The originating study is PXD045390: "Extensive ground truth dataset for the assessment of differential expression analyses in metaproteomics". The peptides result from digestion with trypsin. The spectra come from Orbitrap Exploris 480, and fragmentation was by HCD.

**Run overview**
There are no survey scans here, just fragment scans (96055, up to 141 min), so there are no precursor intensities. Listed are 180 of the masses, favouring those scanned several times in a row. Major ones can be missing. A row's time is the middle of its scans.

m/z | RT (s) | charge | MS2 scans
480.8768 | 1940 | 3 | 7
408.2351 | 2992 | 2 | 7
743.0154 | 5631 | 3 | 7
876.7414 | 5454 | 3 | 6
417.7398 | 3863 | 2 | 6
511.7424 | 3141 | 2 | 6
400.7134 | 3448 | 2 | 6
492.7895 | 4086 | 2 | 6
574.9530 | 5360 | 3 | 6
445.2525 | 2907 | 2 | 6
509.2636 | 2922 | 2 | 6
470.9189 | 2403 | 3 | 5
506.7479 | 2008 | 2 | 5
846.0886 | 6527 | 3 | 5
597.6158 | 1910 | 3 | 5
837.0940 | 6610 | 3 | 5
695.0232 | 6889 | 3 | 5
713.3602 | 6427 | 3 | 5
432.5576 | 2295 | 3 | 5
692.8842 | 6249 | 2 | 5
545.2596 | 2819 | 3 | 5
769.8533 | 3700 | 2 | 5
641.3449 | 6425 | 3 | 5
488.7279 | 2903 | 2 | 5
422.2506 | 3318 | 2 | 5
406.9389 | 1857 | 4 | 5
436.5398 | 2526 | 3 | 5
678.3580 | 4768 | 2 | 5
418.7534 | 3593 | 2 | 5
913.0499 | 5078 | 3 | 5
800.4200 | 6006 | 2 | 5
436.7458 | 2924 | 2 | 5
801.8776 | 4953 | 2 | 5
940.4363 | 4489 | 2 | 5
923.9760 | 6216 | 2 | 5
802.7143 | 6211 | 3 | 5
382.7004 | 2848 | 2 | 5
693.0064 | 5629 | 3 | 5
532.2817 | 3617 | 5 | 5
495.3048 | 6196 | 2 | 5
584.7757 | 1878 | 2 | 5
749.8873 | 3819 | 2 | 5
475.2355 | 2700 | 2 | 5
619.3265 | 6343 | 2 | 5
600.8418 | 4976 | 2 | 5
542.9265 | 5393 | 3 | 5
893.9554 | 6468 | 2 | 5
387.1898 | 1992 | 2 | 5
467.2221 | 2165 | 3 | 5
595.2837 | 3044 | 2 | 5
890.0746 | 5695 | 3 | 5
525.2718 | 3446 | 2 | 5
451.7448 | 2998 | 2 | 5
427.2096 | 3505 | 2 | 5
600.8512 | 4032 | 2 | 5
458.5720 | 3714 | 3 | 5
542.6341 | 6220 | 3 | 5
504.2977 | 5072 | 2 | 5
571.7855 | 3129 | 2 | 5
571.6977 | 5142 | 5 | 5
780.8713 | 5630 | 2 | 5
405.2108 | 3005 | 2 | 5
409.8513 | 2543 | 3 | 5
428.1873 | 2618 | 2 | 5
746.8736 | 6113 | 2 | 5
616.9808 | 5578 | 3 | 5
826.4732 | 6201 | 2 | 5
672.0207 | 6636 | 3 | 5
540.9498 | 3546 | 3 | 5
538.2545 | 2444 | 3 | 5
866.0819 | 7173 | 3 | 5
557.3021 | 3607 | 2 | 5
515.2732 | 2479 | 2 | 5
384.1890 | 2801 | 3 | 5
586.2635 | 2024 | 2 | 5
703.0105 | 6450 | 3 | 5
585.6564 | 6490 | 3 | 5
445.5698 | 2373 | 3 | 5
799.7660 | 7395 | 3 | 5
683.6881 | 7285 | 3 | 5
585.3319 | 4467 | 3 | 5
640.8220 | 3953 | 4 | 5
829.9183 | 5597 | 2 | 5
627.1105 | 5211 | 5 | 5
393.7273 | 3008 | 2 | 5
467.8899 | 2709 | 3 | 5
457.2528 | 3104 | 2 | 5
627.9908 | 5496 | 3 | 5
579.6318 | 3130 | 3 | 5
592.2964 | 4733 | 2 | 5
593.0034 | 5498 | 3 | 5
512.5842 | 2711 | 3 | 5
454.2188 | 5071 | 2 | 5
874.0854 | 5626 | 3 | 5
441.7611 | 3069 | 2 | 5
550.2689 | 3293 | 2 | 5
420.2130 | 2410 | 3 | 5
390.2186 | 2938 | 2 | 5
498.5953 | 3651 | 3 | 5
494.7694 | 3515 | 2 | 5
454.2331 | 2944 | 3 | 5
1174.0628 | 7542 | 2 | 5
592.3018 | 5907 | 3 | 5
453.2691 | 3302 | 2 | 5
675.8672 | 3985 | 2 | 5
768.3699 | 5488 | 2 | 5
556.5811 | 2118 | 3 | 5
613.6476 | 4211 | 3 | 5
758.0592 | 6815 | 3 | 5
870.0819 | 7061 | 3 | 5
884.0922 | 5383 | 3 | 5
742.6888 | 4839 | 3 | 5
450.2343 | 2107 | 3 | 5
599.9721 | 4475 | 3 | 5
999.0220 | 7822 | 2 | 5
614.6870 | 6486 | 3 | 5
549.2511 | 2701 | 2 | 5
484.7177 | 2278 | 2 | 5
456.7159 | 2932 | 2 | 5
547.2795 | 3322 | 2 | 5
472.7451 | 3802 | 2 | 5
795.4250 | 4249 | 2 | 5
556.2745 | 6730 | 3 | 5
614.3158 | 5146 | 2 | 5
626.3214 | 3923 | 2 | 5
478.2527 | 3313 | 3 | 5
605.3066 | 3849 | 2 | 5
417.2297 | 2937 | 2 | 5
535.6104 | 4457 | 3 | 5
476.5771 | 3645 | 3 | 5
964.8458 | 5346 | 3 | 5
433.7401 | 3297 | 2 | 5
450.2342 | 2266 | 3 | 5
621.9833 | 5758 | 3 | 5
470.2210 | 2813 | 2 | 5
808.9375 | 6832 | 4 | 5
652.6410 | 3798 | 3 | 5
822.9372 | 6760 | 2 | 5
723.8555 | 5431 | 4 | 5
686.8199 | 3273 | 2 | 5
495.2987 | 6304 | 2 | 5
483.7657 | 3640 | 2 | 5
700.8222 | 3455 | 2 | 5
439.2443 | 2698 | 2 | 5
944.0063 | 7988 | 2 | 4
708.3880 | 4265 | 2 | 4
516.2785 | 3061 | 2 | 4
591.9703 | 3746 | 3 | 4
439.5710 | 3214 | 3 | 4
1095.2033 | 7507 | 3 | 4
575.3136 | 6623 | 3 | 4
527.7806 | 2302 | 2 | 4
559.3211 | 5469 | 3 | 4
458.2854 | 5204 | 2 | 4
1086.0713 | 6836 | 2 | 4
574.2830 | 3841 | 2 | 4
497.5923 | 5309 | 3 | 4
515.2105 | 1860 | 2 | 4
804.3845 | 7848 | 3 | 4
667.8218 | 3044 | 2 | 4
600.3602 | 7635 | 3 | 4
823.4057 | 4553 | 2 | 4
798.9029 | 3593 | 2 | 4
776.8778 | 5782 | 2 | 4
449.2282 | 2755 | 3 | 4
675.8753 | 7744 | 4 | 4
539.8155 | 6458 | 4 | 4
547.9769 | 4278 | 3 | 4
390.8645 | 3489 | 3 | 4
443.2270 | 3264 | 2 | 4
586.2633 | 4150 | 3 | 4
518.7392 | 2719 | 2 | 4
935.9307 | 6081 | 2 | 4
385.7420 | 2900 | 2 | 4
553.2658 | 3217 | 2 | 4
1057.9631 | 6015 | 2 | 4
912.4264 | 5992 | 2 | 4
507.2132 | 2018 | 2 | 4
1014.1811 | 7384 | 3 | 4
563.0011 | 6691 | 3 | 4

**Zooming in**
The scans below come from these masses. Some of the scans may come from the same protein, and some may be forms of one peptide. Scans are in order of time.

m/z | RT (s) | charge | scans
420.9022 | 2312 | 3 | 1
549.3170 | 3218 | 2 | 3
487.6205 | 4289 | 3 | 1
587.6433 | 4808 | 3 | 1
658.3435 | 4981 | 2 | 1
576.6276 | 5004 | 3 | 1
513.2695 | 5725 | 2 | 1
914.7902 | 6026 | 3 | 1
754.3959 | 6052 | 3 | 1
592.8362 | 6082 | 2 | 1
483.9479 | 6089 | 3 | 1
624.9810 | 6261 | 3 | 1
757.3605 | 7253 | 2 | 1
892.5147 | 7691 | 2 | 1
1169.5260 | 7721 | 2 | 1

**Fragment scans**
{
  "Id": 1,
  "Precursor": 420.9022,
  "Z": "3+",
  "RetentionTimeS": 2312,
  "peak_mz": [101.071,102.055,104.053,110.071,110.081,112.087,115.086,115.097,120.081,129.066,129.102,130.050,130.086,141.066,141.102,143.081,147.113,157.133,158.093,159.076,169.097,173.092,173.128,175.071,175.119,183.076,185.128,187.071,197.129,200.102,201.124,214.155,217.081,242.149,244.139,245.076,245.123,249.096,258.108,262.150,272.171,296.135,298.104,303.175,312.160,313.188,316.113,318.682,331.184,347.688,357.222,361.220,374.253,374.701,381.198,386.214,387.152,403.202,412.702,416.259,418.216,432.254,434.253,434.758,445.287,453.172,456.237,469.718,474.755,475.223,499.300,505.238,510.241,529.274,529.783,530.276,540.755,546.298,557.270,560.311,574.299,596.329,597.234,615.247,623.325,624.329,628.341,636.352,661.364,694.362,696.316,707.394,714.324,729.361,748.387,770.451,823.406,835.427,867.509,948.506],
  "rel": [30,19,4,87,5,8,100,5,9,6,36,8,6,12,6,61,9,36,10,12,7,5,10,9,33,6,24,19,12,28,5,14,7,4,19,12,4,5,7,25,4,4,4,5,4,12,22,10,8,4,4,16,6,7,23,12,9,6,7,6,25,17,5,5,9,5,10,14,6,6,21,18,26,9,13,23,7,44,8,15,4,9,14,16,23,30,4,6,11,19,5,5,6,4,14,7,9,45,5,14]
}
Best match: LAQISSTDAAKR (secure, 99%)
Fragment ions: immonium Q at 101.071, immonium R-NH3 at 112.087, a2 at 157.133, y1-NH3 at 158.093, y1 at 175.119, b2 at 185.128, int(DAA) at 258.108, b3 at 313.188, y6²⁺ at 331.184, y3-NH3 at 357.222, y3 at 374.253, y7²⁺ at 374.701, y8²⁺ at 418.216, y4 at 445.287, y9²⁺ at 474.755, y10-H2O²⁺ at 529.783, y10-NH3²⁺ at 530.276, y5 at 560.311, y11²⁺ at 574.299, y6 at 661.364, y7 at 748.387, y8 at 835.427, y9 at 948.506
Likely also present: TGHSMTVNAVSR, 3+, precursor 420.54. Ions: b2 at 159.076, y2 at 262.150, b3 at 296.135, y3 at 361.220, y4 at 432.254, y5 at 546.298, b7 at 714.324

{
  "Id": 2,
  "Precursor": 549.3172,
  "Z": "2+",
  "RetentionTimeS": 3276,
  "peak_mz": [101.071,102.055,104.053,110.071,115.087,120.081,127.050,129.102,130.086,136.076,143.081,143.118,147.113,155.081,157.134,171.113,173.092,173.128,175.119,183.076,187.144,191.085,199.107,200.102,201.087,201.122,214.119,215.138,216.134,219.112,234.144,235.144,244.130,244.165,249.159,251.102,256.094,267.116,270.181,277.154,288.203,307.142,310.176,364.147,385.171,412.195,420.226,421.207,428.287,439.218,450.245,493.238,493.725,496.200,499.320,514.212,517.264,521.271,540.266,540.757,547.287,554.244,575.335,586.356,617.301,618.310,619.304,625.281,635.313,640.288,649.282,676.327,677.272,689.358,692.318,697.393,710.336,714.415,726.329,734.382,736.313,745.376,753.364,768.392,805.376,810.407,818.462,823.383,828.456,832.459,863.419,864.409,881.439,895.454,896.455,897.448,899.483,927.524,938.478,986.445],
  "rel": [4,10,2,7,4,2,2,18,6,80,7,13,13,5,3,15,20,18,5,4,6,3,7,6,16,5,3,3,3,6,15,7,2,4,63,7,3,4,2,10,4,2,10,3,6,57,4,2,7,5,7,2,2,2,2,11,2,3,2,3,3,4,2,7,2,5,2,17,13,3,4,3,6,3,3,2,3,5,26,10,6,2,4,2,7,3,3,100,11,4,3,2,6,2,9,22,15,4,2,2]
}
Best match: GIVNQSAPLAK (probable, 90%)
Fragment ions: immonium Q at 101.071, y1-H2O at 129.102, y1-NH3 at 130.086, a2 at 143.118, y1 at 147.113, b2 at 171.113, y2-NH3 at 201.122, b3 at 270.181, y4 at 428.287, y5 at 499.320, y6 at 586.356, y7-NH3 at 697.393, y7 at 714.415, y8 at 828.456, y9 at 927.524
Likely also present: LYPTADEYK, 2+, precursor 550.27. Ions: b2 at 277.154, y2 at 310.176, y3 at 439.218, y4 at 554.244, y5 at 625.281, y6 at 726.329, y7 at 823.383, y8 at 986.445

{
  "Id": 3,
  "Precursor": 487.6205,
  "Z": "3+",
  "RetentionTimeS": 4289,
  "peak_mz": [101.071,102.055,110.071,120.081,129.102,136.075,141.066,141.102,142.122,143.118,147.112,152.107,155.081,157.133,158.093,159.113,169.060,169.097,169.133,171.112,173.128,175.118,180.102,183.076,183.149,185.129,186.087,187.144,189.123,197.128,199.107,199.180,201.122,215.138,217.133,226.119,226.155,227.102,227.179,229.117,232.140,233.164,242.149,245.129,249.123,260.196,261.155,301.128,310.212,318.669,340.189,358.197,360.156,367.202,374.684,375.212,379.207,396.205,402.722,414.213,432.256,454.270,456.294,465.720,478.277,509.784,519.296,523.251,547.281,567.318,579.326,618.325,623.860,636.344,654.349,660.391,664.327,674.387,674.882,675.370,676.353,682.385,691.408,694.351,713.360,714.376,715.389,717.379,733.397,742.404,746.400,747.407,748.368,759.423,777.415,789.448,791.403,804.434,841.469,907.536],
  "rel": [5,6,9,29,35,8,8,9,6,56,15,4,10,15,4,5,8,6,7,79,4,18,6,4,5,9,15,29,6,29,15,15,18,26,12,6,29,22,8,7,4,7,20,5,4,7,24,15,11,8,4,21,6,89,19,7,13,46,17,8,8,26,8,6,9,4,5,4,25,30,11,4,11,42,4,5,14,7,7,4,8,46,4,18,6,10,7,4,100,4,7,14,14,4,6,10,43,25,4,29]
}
Best match: LTLPEPKPEPIAR (secure, 99%)
Fragment ions: immonium E at 102.055, y1-NH3 at 158.093, y1 at 175.118, a2 at 187.144, b2-H2O at 197.128, b2 at 215.138, b3-H2O at 310.212, y8²⁺ at 454.270, y4 at 456.294, y9-H2O²⁺ at 509.784, y10²⁺ at 567.318, y11²⁺ at 623.860, y12²⁺ at 674.387, y6 at 682.385, y8 at 907.536
Likely also present: GIAPGTVFGR, 2+, precursor 487.77. Ions: b2 at 171.112, y2 at 232.140, b3 at 242.149, y3 at 379.207, y4 at 478.277, y5 at 579.326, y6 at 636.344, y7 at 733.397, y8 at 804.434

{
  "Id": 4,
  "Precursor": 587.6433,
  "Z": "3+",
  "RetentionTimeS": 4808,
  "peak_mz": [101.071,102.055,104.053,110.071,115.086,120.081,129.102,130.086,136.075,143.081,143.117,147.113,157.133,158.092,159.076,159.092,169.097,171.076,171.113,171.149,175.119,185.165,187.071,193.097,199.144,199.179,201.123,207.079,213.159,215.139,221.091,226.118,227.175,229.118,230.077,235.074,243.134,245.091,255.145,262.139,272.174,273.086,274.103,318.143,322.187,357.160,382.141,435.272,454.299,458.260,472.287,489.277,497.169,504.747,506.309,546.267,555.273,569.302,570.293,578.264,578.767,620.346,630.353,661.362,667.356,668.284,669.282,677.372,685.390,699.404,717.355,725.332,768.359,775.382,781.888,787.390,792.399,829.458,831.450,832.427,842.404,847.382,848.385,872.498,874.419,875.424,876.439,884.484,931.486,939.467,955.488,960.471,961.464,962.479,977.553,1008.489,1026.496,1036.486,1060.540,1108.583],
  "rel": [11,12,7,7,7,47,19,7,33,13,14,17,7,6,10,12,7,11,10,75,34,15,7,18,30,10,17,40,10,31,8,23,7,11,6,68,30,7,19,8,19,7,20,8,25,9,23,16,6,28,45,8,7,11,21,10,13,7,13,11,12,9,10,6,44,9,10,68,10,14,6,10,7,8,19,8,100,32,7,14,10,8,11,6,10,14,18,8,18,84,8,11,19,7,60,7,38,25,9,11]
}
Best match: VVNDPQMPHLAEALAR (probable, 90%)
Fragment ions: immonium Q at 101.071, immonium E at 102.055, immonium M at 104.053, immonium H at 110.071, y1-NH3 at 158.092, a2 at 171.149, y1 at 175.119, b2 at 199.144, y9²⁺ at 489.277, y6 at 630.353, y12²⁺ at 667.356, y14²⁺ at 781.888, y9 at 977.553, y10 at 1108.583

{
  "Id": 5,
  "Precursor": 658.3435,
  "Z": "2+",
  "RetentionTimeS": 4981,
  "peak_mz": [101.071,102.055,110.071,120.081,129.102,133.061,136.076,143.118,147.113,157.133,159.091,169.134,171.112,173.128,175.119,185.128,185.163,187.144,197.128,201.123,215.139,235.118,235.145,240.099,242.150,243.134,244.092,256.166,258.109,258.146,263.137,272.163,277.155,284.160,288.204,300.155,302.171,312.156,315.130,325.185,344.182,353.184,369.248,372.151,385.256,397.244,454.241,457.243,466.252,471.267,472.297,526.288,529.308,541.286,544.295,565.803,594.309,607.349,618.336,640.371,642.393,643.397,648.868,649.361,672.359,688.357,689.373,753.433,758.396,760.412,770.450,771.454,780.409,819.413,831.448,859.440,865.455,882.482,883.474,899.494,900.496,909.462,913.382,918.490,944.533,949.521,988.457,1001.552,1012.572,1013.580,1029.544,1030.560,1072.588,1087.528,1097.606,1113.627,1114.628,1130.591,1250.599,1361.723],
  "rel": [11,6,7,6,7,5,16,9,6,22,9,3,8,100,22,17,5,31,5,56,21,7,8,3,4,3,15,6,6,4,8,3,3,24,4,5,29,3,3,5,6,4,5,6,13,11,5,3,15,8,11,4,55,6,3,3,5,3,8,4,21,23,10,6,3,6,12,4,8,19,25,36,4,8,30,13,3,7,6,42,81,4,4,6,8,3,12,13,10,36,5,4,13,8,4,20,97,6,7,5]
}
Best match: DQAGLAAAFPQAR (probable, 90%)
Fragment ions: immonium Q at 101.071, immonium F at 120.081, y1 at 175.119, b2 at 244.092, b3 at 315.130, b4 at 372.151, y4-NH3 at 454.241, y4 at 471.267, y5 at 618.336, y6 at 689.373, y7 at 760.412, y8 at 831.448, y9 at 944.533, y10 at 1001.552, y11 at 1072.588
Likely also present: TVTIEQIGSPIR, 2+, precursor 657.37. Ions: b2 at 201.123, y2 at 288.204, b3 at 302.171, y3 at 385.256, y5 at 529.308, b5 at 544.295, y6 at 642.393, b6 at 672.359, y7 at 770.450, y8 at 899.494, y9 at 1012.572, y10 at 1113.627

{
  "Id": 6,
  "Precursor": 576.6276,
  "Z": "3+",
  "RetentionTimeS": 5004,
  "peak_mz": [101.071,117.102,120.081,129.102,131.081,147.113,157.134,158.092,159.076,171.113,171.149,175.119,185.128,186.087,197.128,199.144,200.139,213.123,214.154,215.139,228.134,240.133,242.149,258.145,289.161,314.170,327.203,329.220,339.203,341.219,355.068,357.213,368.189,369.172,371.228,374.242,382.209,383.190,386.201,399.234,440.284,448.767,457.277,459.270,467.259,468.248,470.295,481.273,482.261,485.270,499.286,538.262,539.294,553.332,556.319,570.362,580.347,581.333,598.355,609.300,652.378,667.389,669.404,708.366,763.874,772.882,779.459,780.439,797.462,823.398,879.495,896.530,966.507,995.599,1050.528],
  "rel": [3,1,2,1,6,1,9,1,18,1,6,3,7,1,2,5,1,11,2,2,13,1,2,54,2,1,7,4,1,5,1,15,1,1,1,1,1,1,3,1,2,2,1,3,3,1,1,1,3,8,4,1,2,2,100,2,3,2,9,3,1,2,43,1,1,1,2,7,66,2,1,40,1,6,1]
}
Best match: ALELGGHQVDVASEFR (probable, 90%)
Fragment ions: immonium Q at 101.071, immonium F at 120.081, a2 at 157.134, y1-NH3 at 158.092, y1 at 175.119, b2 at 185.128, b3 at 314.170, y4 at 538.262, y5 at 609.300, y6 at 708.366, y14-NH3²⁺ at 763.874, y7 at 823.398, y9 at 1050.528
Likely also present: SAVVQLPGLNR, 2+, precursor 577.34. Ions: b2 at 159.076, b3 at 258.145, y2 at 289.161, b4 at 357.213, y4 at 459.270, b5 at 485.270, y5 at 556.319, b6 at 598.355, y6 at 669.404, y7 at 797.462, y8 at 896.530, y9 at 995.599

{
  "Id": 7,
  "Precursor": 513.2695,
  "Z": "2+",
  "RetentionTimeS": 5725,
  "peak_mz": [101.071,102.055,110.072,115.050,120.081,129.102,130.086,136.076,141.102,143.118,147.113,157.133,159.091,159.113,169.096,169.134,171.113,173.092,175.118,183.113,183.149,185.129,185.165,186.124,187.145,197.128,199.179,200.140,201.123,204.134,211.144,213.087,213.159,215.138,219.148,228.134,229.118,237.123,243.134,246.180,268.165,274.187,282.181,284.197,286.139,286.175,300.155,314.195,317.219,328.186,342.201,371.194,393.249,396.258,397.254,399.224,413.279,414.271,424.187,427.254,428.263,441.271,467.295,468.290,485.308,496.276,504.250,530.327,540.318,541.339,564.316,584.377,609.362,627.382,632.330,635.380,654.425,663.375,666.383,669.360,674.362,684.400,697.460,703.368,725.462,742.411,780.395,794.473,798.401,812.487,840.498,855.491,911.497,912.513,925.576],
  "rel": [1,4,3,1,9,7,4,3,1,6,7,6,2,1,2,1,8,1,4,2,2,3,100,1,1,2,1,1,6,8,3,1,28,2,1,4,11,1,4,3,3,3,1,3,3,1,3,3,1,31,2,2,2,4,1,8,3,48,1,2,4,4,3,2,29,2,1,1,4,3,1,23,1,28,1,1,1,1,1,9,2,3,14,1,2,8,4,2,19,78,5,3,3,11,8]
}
Best match: GGLEEFFVK (probable, 90%)
Fragment ions: immonium E at 102.055, b2 at 115.050, immonium F at 120.081, y1-H2O at 129.102, y1-NH3 at 130.086, y1 at 147.113, a3 at 200.140, b3 at 228.134, y2 at 246.180, y3 at 393.249, y4 at 540.318, y5 at 669.360, y6-H2O at 780.395, y6 at 798.401, y7 at 911.497
Likely also present: VIDLVAPLGK, 2+, precursor 512.82. Ions: y2 at 204.134, b2 at 213.159, y3 at 317.219, b3 at 328.186, y4 at 414.271, b4 at 441.271, y5 at 485.308, y6 at 584.377, y7 at 697.460, y8 at 812.487, y9 at 925.576

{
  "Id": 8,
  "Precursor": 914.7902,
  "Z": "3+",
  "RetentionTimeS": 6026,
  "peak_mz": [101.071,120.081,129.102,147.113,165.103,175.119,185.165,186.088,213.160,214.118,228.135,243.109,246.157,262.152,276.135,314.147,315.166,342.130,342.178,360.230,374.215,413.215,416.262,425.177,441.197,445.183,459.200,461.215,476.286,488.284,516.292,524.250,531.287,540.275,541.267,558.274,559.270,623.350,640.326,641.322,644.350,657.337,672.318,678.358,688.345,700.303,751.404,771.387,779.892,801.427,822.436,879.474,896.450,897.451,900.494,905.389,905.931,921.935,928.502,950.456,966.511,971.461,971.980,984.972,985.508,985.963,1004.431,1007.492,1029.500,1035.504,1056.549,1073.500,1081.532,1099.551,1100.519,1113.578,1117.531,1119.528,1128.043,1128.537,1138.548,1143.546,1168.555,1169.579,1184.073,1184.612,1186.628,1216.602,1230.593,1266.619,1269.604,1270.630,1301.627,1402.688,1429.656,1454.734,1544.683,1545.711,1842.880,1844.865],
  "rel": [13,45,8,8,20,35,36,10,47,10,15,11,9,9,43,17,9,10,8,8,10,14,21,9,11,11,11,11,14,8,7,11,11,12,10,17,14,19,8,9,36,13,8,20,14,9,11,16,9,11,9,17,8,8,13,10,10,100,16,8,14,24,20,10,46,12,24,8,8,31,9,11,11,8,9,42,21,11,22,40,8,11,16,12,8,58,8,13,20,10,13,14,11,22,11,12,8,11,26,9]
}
Best match: LVFQGQGAVPDEVTASNDHVFDIQR (secure, 99%)
Fragment ions: immonium Q at 101.071, immonium F at 120.081, y1 at 175.119, a2 at 185.165, b2 at 213.160, int(GAV) at 228.135, int(GQG) at 243.109, int(QGQ) at 314.147, int(PDE) at 342.130, b3 at 360.230, y3 at 416.262, int(VPDE) at 441.197, int(FQGQ) at 461.215, b4 at 488.284, y4 at 531.287, y5 at 678.358, b8 at 801.427, y7-NH3 at 897.451, b9 at 900.494, y16²⁺ at 921.935, y17²⁺ at 971.461, y8 at 1029.500, y19²⁺ at 1035.504, y21-NH3²⁺ at 1119.528, y21²⁺ at 1128.043, y21²⁺ M+1 at 1128.537, y9 at 1143.546, y10 at 1230.593, y11 at 1301.627, y12 at 1402.688, y16 at 1842.880
Likely also present: VNC(+57.02)ALVNPSQLNC(+57.02)TSDSGAQFTLSR, 3+, precursor 913.77. Ions: b2 at 214.118, y2 at 262.152, b4 at 445.183, y4 at 476.286, b5 at 558.274, y5 at 623.350, b6 at 657.337, b7 at 771.387, y8 at 879.474, y10 at 1081.532, y11 at 1168.555, y12 at 1269.604

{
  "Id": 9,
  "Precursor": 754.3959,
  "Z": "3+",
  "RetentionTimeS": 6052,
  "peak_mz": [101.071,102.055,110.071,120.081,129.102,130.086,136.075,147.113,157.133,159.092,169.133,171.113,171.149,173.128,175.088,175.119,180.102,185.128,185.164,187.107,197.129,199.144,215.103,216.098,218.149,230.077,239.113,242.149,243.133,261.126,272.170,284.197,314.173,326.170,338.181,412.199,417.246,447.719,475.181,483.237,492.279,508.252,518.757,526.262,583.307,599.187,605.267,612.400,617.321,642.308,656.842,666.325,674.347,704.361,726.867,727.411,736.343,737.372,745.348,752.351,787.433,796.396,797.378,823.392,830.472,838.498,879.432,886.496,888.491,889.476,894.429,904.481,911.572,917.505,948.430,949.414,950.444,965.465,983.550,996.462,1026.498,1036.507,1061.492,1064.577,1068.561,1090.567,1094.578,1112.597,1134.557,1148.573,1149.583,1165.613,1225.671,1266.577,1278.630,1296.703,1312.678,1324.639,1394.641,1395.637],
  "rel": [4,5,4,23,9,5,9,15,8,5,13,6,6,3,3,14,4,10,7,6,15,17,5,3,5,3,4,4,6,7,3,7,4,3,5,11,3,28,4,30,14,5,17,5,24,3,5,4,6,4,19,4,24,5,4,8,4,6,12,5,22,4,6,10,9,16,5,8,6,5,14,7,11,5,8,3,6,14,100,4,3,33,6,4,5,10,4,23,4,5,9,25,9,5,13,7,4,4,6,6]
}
Best match: THVSTPEAAAALEPVIGAELER (secure, 99%)
Fragment ions: immonium E at 102.055, immonium H at 110.071, int(AL-CO) at 157.133, int(PV-CO) at 169.133, int(IG) at 171.113, y1 at 175.119, int(AL) at 185.128, int(VS) at 187.107, int(PV) at 197.129, b2 at 239.113, int(IGA) at 242.149, int(LE) at 243.133, int(ALE) at 314.173, int(EPV) at 326.170, b3 at 338.181, b8²⁺ at 412.199, y3 at 417.246, b9²⁺ at 447.719, b10²⁺ at 483.237, y9²⁺ at 492.279, b5-H2O at 508.252, b11²⁺ at 518.757, b5 at 526.262, y5 at 617.321, y6 at 674.347, b7 at 752.351, y7 at 787.433, b8 at 823.392, y8 at 886.496, b9 at 894.429, b10 at 965.465, y9 at 983.550, b11 at 1036.507, y10-H2O at 1094.578, y10 at 1112.597, b12 at 1149.583, y11 at 1225.671, b13 at 1278.630, y12 at 1296.703

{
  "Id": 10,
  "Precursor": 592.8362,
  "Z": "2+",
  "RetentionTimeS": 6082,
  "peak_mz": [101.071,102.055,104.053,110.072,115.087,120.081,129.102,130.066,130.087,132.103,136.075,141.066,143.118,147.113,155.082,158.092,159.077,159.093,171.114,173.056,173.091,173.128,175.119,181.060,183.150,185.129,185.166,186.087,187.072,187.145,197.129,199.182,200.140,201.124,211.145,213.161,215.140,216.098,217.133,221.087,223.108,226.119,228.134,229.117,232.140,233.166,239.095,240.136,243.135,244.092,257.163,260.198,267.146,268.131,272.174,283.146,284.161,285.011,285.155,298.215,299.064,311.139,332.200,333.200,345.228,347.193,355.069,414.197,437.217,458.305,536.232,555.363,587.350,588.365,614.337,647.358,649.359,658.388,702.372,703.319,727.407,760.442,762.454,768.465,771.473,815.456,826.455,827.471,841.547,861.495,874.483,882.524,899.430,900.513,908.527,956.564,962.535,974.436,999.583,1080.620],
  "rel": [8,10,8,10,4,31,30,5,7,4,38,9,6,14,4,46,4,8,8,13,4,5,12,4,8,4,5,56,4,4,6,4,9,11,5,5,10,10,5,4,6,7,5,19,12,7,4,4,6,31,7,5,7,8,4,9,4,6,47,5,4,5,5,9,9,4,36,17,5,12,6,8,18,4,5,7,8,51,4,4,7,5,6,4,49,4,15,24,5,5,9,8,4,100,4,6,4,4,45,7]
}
Best match: NAVEIAELLGR (secure, 99%)
Fragment ions: immonium E at 102.055, int(AV-CO) at 143.118, a2 at 158.092, int(AV) at 171.114, y1 at 175.119, int(IA) at 185.129, b2 at 186.087, int(VE-CO) at 201.124, int(EI-CO) at 215.140, int(VE) at 229.117, y2 at 232.140, int(EI) at 243.135, a3 at 257.163, b3-H2O at 267.146, b3-NH3 at 268.131, b3 at 285.155, y3 at 345.228, b4 at 414.197, y4 at 458.305, y5 at 587.350, y6 at 658.388, y7 at 771.473, y8 at 900.513, y9 at 999.583

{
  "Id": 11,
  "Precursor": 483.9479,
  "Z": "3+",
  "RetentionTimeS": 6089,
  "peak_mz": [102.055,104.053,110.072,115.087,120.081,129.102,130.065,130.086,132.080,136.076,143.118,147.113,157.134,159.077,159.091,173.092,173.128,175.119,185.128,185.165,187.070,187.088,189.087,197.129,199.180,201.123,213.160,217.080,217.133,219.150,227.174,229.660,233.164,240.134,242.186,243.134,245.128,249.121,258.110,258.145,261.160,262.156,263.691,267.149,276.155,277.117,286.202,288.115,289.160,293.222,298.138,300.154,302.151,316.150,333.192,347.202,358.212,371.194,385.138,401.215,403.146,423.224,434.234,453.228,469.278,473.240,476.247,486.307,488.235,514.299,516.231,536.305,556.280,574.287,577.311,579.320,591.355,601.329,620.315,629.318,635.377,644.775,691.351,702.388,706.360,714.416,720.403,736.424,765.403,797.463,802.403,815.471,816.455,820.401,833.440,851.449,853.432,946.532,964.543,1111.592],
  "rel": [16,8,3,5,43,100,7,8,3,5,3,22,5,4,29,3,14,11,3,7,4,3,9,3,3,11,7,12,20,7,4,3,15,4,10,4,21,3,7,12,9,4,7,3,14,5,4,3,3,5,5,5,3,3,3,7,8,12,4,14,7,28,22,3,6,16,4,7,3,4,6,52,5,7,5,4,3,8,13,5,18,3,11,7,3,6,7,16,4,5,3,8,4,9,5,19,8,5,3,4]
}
Best match: LKPFIDTVLFEK (secure, 99%)
Fragment ions: immonium E at 102.055, immonium F at 120.081, y1-H2O at 129.102, y1-NH3 at 130.086, y1 at 147.113, b2 at 242.186, y2-H2O at 258.145, y2 at 276.155, int(DTV-H2O) at 298.138, int(DTV) at 316.150, int(PFI) at 358.212, y3 at 423.224, b4-NH3 at 469.278, int(PFID) at 473.240, b4 at 486.307, y4 at 536.305, int(PFIDT) at 574.287, y5 at 635.377, b6 at 714.416, y6 at 736.424, b7-H2O at 797.463, b7 at 815.471, y7-H2O at 833.440, y7 at 851.449, y8-H2O at 946.532, y8 at 964.543, y9 at 1111.592
Likely also present: SEADLIEAWSTAR, 3+, precursor 483.57. Ions: y1 at 175.119, b2 at 217.080, y3 at 347.202, b4 at 403.146, y4 at 434.234, b5 at 516.231, y5 at 620.315, b6 at 629.318, y6 at 691.351

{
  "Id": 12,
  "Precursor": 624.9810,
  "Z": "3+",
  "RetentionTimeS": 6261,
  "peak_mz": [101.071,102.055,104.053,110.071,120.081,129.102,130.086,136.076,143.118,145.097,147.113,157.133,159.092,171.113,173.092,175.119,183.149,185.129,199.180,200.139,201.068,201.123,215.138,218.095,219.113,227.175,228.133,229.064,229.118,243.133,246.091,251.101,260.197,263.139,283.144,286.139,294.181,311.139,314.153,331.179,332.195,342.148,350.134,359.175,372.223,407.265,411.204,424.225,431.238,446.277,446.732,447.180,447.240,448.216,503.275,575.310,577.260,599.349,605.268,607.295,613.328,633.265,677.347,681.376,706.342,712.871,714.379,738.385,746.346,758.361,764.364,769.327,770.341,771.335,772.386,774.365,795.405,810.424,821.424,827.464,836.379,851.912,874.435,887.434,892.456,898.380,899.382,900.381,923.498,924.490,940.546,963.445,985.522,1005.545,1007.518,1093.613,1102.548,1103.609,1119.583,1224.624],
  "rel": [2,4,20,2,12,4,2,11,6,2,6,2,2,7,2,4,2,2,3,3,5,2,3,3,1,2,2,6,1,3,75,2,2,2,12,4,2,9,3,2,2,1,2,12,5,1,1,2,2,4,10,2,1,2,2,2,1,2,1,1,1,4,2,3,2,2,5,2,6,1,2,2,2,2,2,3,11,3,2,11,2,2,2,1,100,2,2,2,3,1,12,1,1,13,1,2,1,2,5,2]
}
Best match: VADYAEMGLLEHLAGQR (probable, 90%)
Fragment ions: immonium Q at 101.071, immonium E at 102.055, immonium M at 104.053, immonium H at 110.071, immonium Y at 136.076, a2 at 143.118, b2 at 171.113, y1 at 175.119, b3 at 286.139, y4 at 431.238, y12²⁺ at 677.347, y6 at 681.376, y13²⁺ at 712.871, y7 at 810.424, y15²⁺ at 851.912, y16²⁺ at 887.434, y8 at 923.498, y10 at 1093.613
Likely also present: MNLPGYEWLK, 2+, precursor 625.81. Ions: y1 at 147.113, b2 at 246.091, y2 at 260.197, b3 at 359.175, y3 at 446.277, y5 at 738.385, y6 at 795.405, y7 at 892.456, y8 at 1005.545, y9 at 1119.583

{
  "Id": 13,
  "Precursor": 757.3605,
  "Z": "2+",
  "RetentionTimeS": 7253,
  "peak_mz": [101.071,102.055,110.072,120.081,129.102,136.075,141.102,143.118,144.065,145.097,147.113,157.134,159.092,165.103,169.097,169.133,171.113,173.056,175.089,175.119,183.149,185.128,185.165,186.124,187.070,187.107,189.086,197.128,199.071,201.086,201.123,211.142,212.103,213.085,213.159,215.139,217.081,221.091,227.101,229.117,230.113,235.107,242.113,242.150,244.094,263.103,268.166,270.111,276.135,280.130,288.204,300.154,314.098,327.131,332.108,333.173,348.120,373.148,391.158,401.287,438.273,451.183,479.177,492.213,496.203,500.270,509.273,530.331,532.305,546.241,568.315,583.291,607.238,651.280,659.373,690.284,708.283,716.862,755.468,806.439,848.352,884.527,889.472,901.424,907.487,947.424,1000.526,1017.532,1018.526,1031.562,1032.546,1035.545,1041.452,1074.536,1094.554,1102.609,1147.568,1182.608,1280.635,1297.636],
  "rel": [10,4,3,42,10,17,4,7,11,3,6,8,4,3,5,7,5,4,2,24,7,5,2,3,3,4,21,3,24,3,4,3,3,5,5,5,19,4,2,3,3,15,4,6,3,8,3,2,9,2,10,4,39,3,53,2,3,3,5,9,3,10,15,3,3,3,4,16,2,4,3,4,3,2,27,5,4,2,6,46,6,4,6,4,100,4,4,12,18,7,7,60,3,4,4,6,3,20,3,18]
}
Best match: DTDFQTFEELIR (secure, 99%)
Fragment ions: immonium Q at 101.071, immonium E at 102.055, immonium F at 120.081, y1 at 175.119, a2 at 189.086, b2-H2O at 199.071, int(QT-H2O) at 212.103, b2 at 217.081, int(QT) at 230.113, int(DF-CO) at 235.107, int(DF) at 263.103, int(FQ) at 276.135, y2 at 288.204, b3-H2O at 314.098, b3 at 332.108, int(DFQ) at 391.158, y3 at 401.287, a4 at 451.183, b4 at 479.177, y8-H2O²⁺ at 509.273, y4 at 530.331, y9-NH3²⁺ at 583.291, b5 at 607.238, y5 at 659.373, b6 at 708.283, y6 at 806.439, y7-H2O at 889.472, y7 at 907.487, y8-H2O at 1017.532, y8-NH3 at 1018.526, y8 at 1035.545, y9 at 1182.608, y10 at 1297.636

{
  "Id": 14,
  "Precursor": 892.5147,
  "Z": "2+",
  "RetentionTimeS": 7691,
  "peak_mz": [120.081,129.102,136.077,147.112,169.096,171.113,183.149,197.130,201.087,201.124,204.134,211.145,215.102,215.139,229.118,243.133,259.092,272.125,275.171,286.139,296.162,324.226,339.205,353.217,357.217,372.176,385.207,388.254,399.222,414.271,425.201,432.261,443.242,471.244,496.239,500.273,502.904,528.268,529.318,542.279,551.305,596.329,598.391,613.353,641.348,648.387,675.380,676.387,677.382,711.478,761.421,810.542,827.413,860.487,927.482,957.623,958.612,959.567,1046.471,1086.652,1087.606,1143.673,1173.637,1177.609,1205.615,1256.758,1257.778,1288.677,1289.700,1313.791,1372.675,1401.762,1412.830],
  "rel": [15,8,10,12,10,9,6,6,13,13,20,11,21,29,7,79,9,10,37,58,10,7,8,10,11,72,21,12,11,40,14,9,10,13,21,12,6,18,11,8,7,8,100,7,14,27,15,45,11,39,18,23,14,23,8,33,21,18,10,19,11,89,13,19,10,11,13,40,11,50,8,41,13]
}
Best match: LEEVGLGEFVLPLLAGK (secure, 99%)
Fragment ions: immonium F at 120.081, y1-H2O at 129.102, y1 at 147.112, int(GL) at 171.113, int(LP-CO) at 183.149, int(EV-CO) at 201.124, y2 at 204.134, int(LP) at 211.145, a2 at 215.139, int(EV) at 229.118, b2 at 243.133, int(EE) at 259.092, y3 at 275.171, int(LPL) at 324.226, b3 at 372.176, y4 at 388.254, int(EVGL) at 399.222, b4 at 471.244, a5 at 500.273, b5 at 528.268, y6 at 598.391, a6 at 613.353, b6 at 641.348, y13-H2O²⁺ at 648.387, y7 at 711.478, y8 at 810.542, b8 at 827.413, y10 at 1086.652, y11 at 1143.673, y12 at 1256.758, y13 at 1313.791
Likely also present: VDAVIDDVVVLSEWVK, 2+, precursor 893.48. Ions: b2 at 215.102, b3 at 286.139, b4 at 385.207, y3 at 432.261, y6 at 761.421, y7 at 860.487, y11 at 1288.677, y12 at 1401.762

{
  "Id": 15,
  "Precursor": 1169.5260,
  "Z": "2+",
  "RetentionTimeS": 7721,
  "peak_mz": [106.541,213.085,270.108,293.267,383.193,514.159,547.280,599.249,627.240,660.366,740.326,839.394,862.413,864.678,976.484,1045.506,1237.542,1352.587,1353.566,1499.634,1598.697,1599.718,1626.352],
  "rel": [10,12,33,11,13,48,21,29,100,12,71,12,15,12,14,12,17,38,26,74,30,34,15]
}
Best match: C(+39.99)TPDGLLVFDC(+57.02)TNSDLGSVER (favoured, 70%)
Fragment ions: int(PD) at 213.085, int(PDG) at 270.108, int(PDGL) at 383.193, b5 at 514.159, y5 at 547.280, a6 at 599.249, b6 at 627.240, y6 at 660.366, b7 at 740.326, b8 at 839.394, y8 at 862.413, y11 at 1237.542, y12 at 1352.587, y13 at 1499.634, y14 at 1598.697

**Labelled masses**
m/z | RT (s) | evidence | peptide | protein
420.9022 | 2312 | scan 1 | LAQISSTDAAKR | Uncharacterized protein (Q1MHD9)
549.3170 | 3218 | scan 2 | GIVNQSAPLAK | Uncharacterized protein (Q1MHD9)
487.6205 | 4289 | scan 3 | LTLPEPKPEPIAR | Uncharacterized protein (Q1MHD9)
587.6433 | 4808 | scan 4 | VVNDPQMPHLAEALAR | Uncharacterized protein (Q1MHD9)
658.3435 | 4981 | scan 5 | DQAGLAAAFPQAR | Glycosyltransferase (Q1M6X0)
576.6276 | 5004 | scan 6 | ALELGGHQVDVASEFR | Glycosyltransferase (Q1M6X0)
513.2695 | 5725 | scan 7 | GGLEEFFVK | Uncharacterized protein (Q1MHD9)
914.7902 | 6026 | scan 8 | LVFQGQGAVPDEVTASNDHVFDIQR | Apea-like HEPN domain-containing protein (Q1MI20)
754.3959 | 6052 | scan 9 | THVSTPEAAAALEPVIGAELER | Glycosyltransferase (Q1M6X0)
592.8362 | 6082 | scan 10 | NAVEIAELLGR | Glycosyltransferase (Q1M6X0)
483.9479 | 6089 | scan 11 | LKPFIDTVLFEK | Glycosyltransferase (Q1M6X0)
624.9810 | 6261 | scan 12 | VADYAEMGLLEHLAGQR | Uncharacterized protein (Q1MHD9)
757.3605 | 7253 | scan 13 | DTDFQTFEELIR | Uncharacterized protein (Q1MHD9)
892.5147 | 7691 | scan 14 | LEEVGLGEFVLPLLAGK | Uncharacterized protein (Q1MHD9)
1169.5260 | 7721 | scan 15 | C(+39.99)TPDGLLVFDC(+57.02)TNSDLGSVER (uncertain) | Apea-like HEPN domain-containing protein (Q1MI20), if the peptide is right

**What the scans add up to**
- Scans 1, 2, 3, 4, 7, 12, 13 and 14: 8 peptides of Uncharacterized protein (RL2132, Q1MHD9, Rhizobium johnstonii). These scans cover residues 446-462, 565-576, 684-699, 895-906, 1228-1244, 1478-1486, 1733-1745 and 1786-1796 of its 1825 residues.
- Scans 5, 6, 9, 10 and 11: 5 peptides of Glycosyltransferase (pRL110067, Q1M6X0, Rhizobium johnstonii). These scans cover residues 30-67, 146-158, 162-173 and 245-255 of its 362 residues.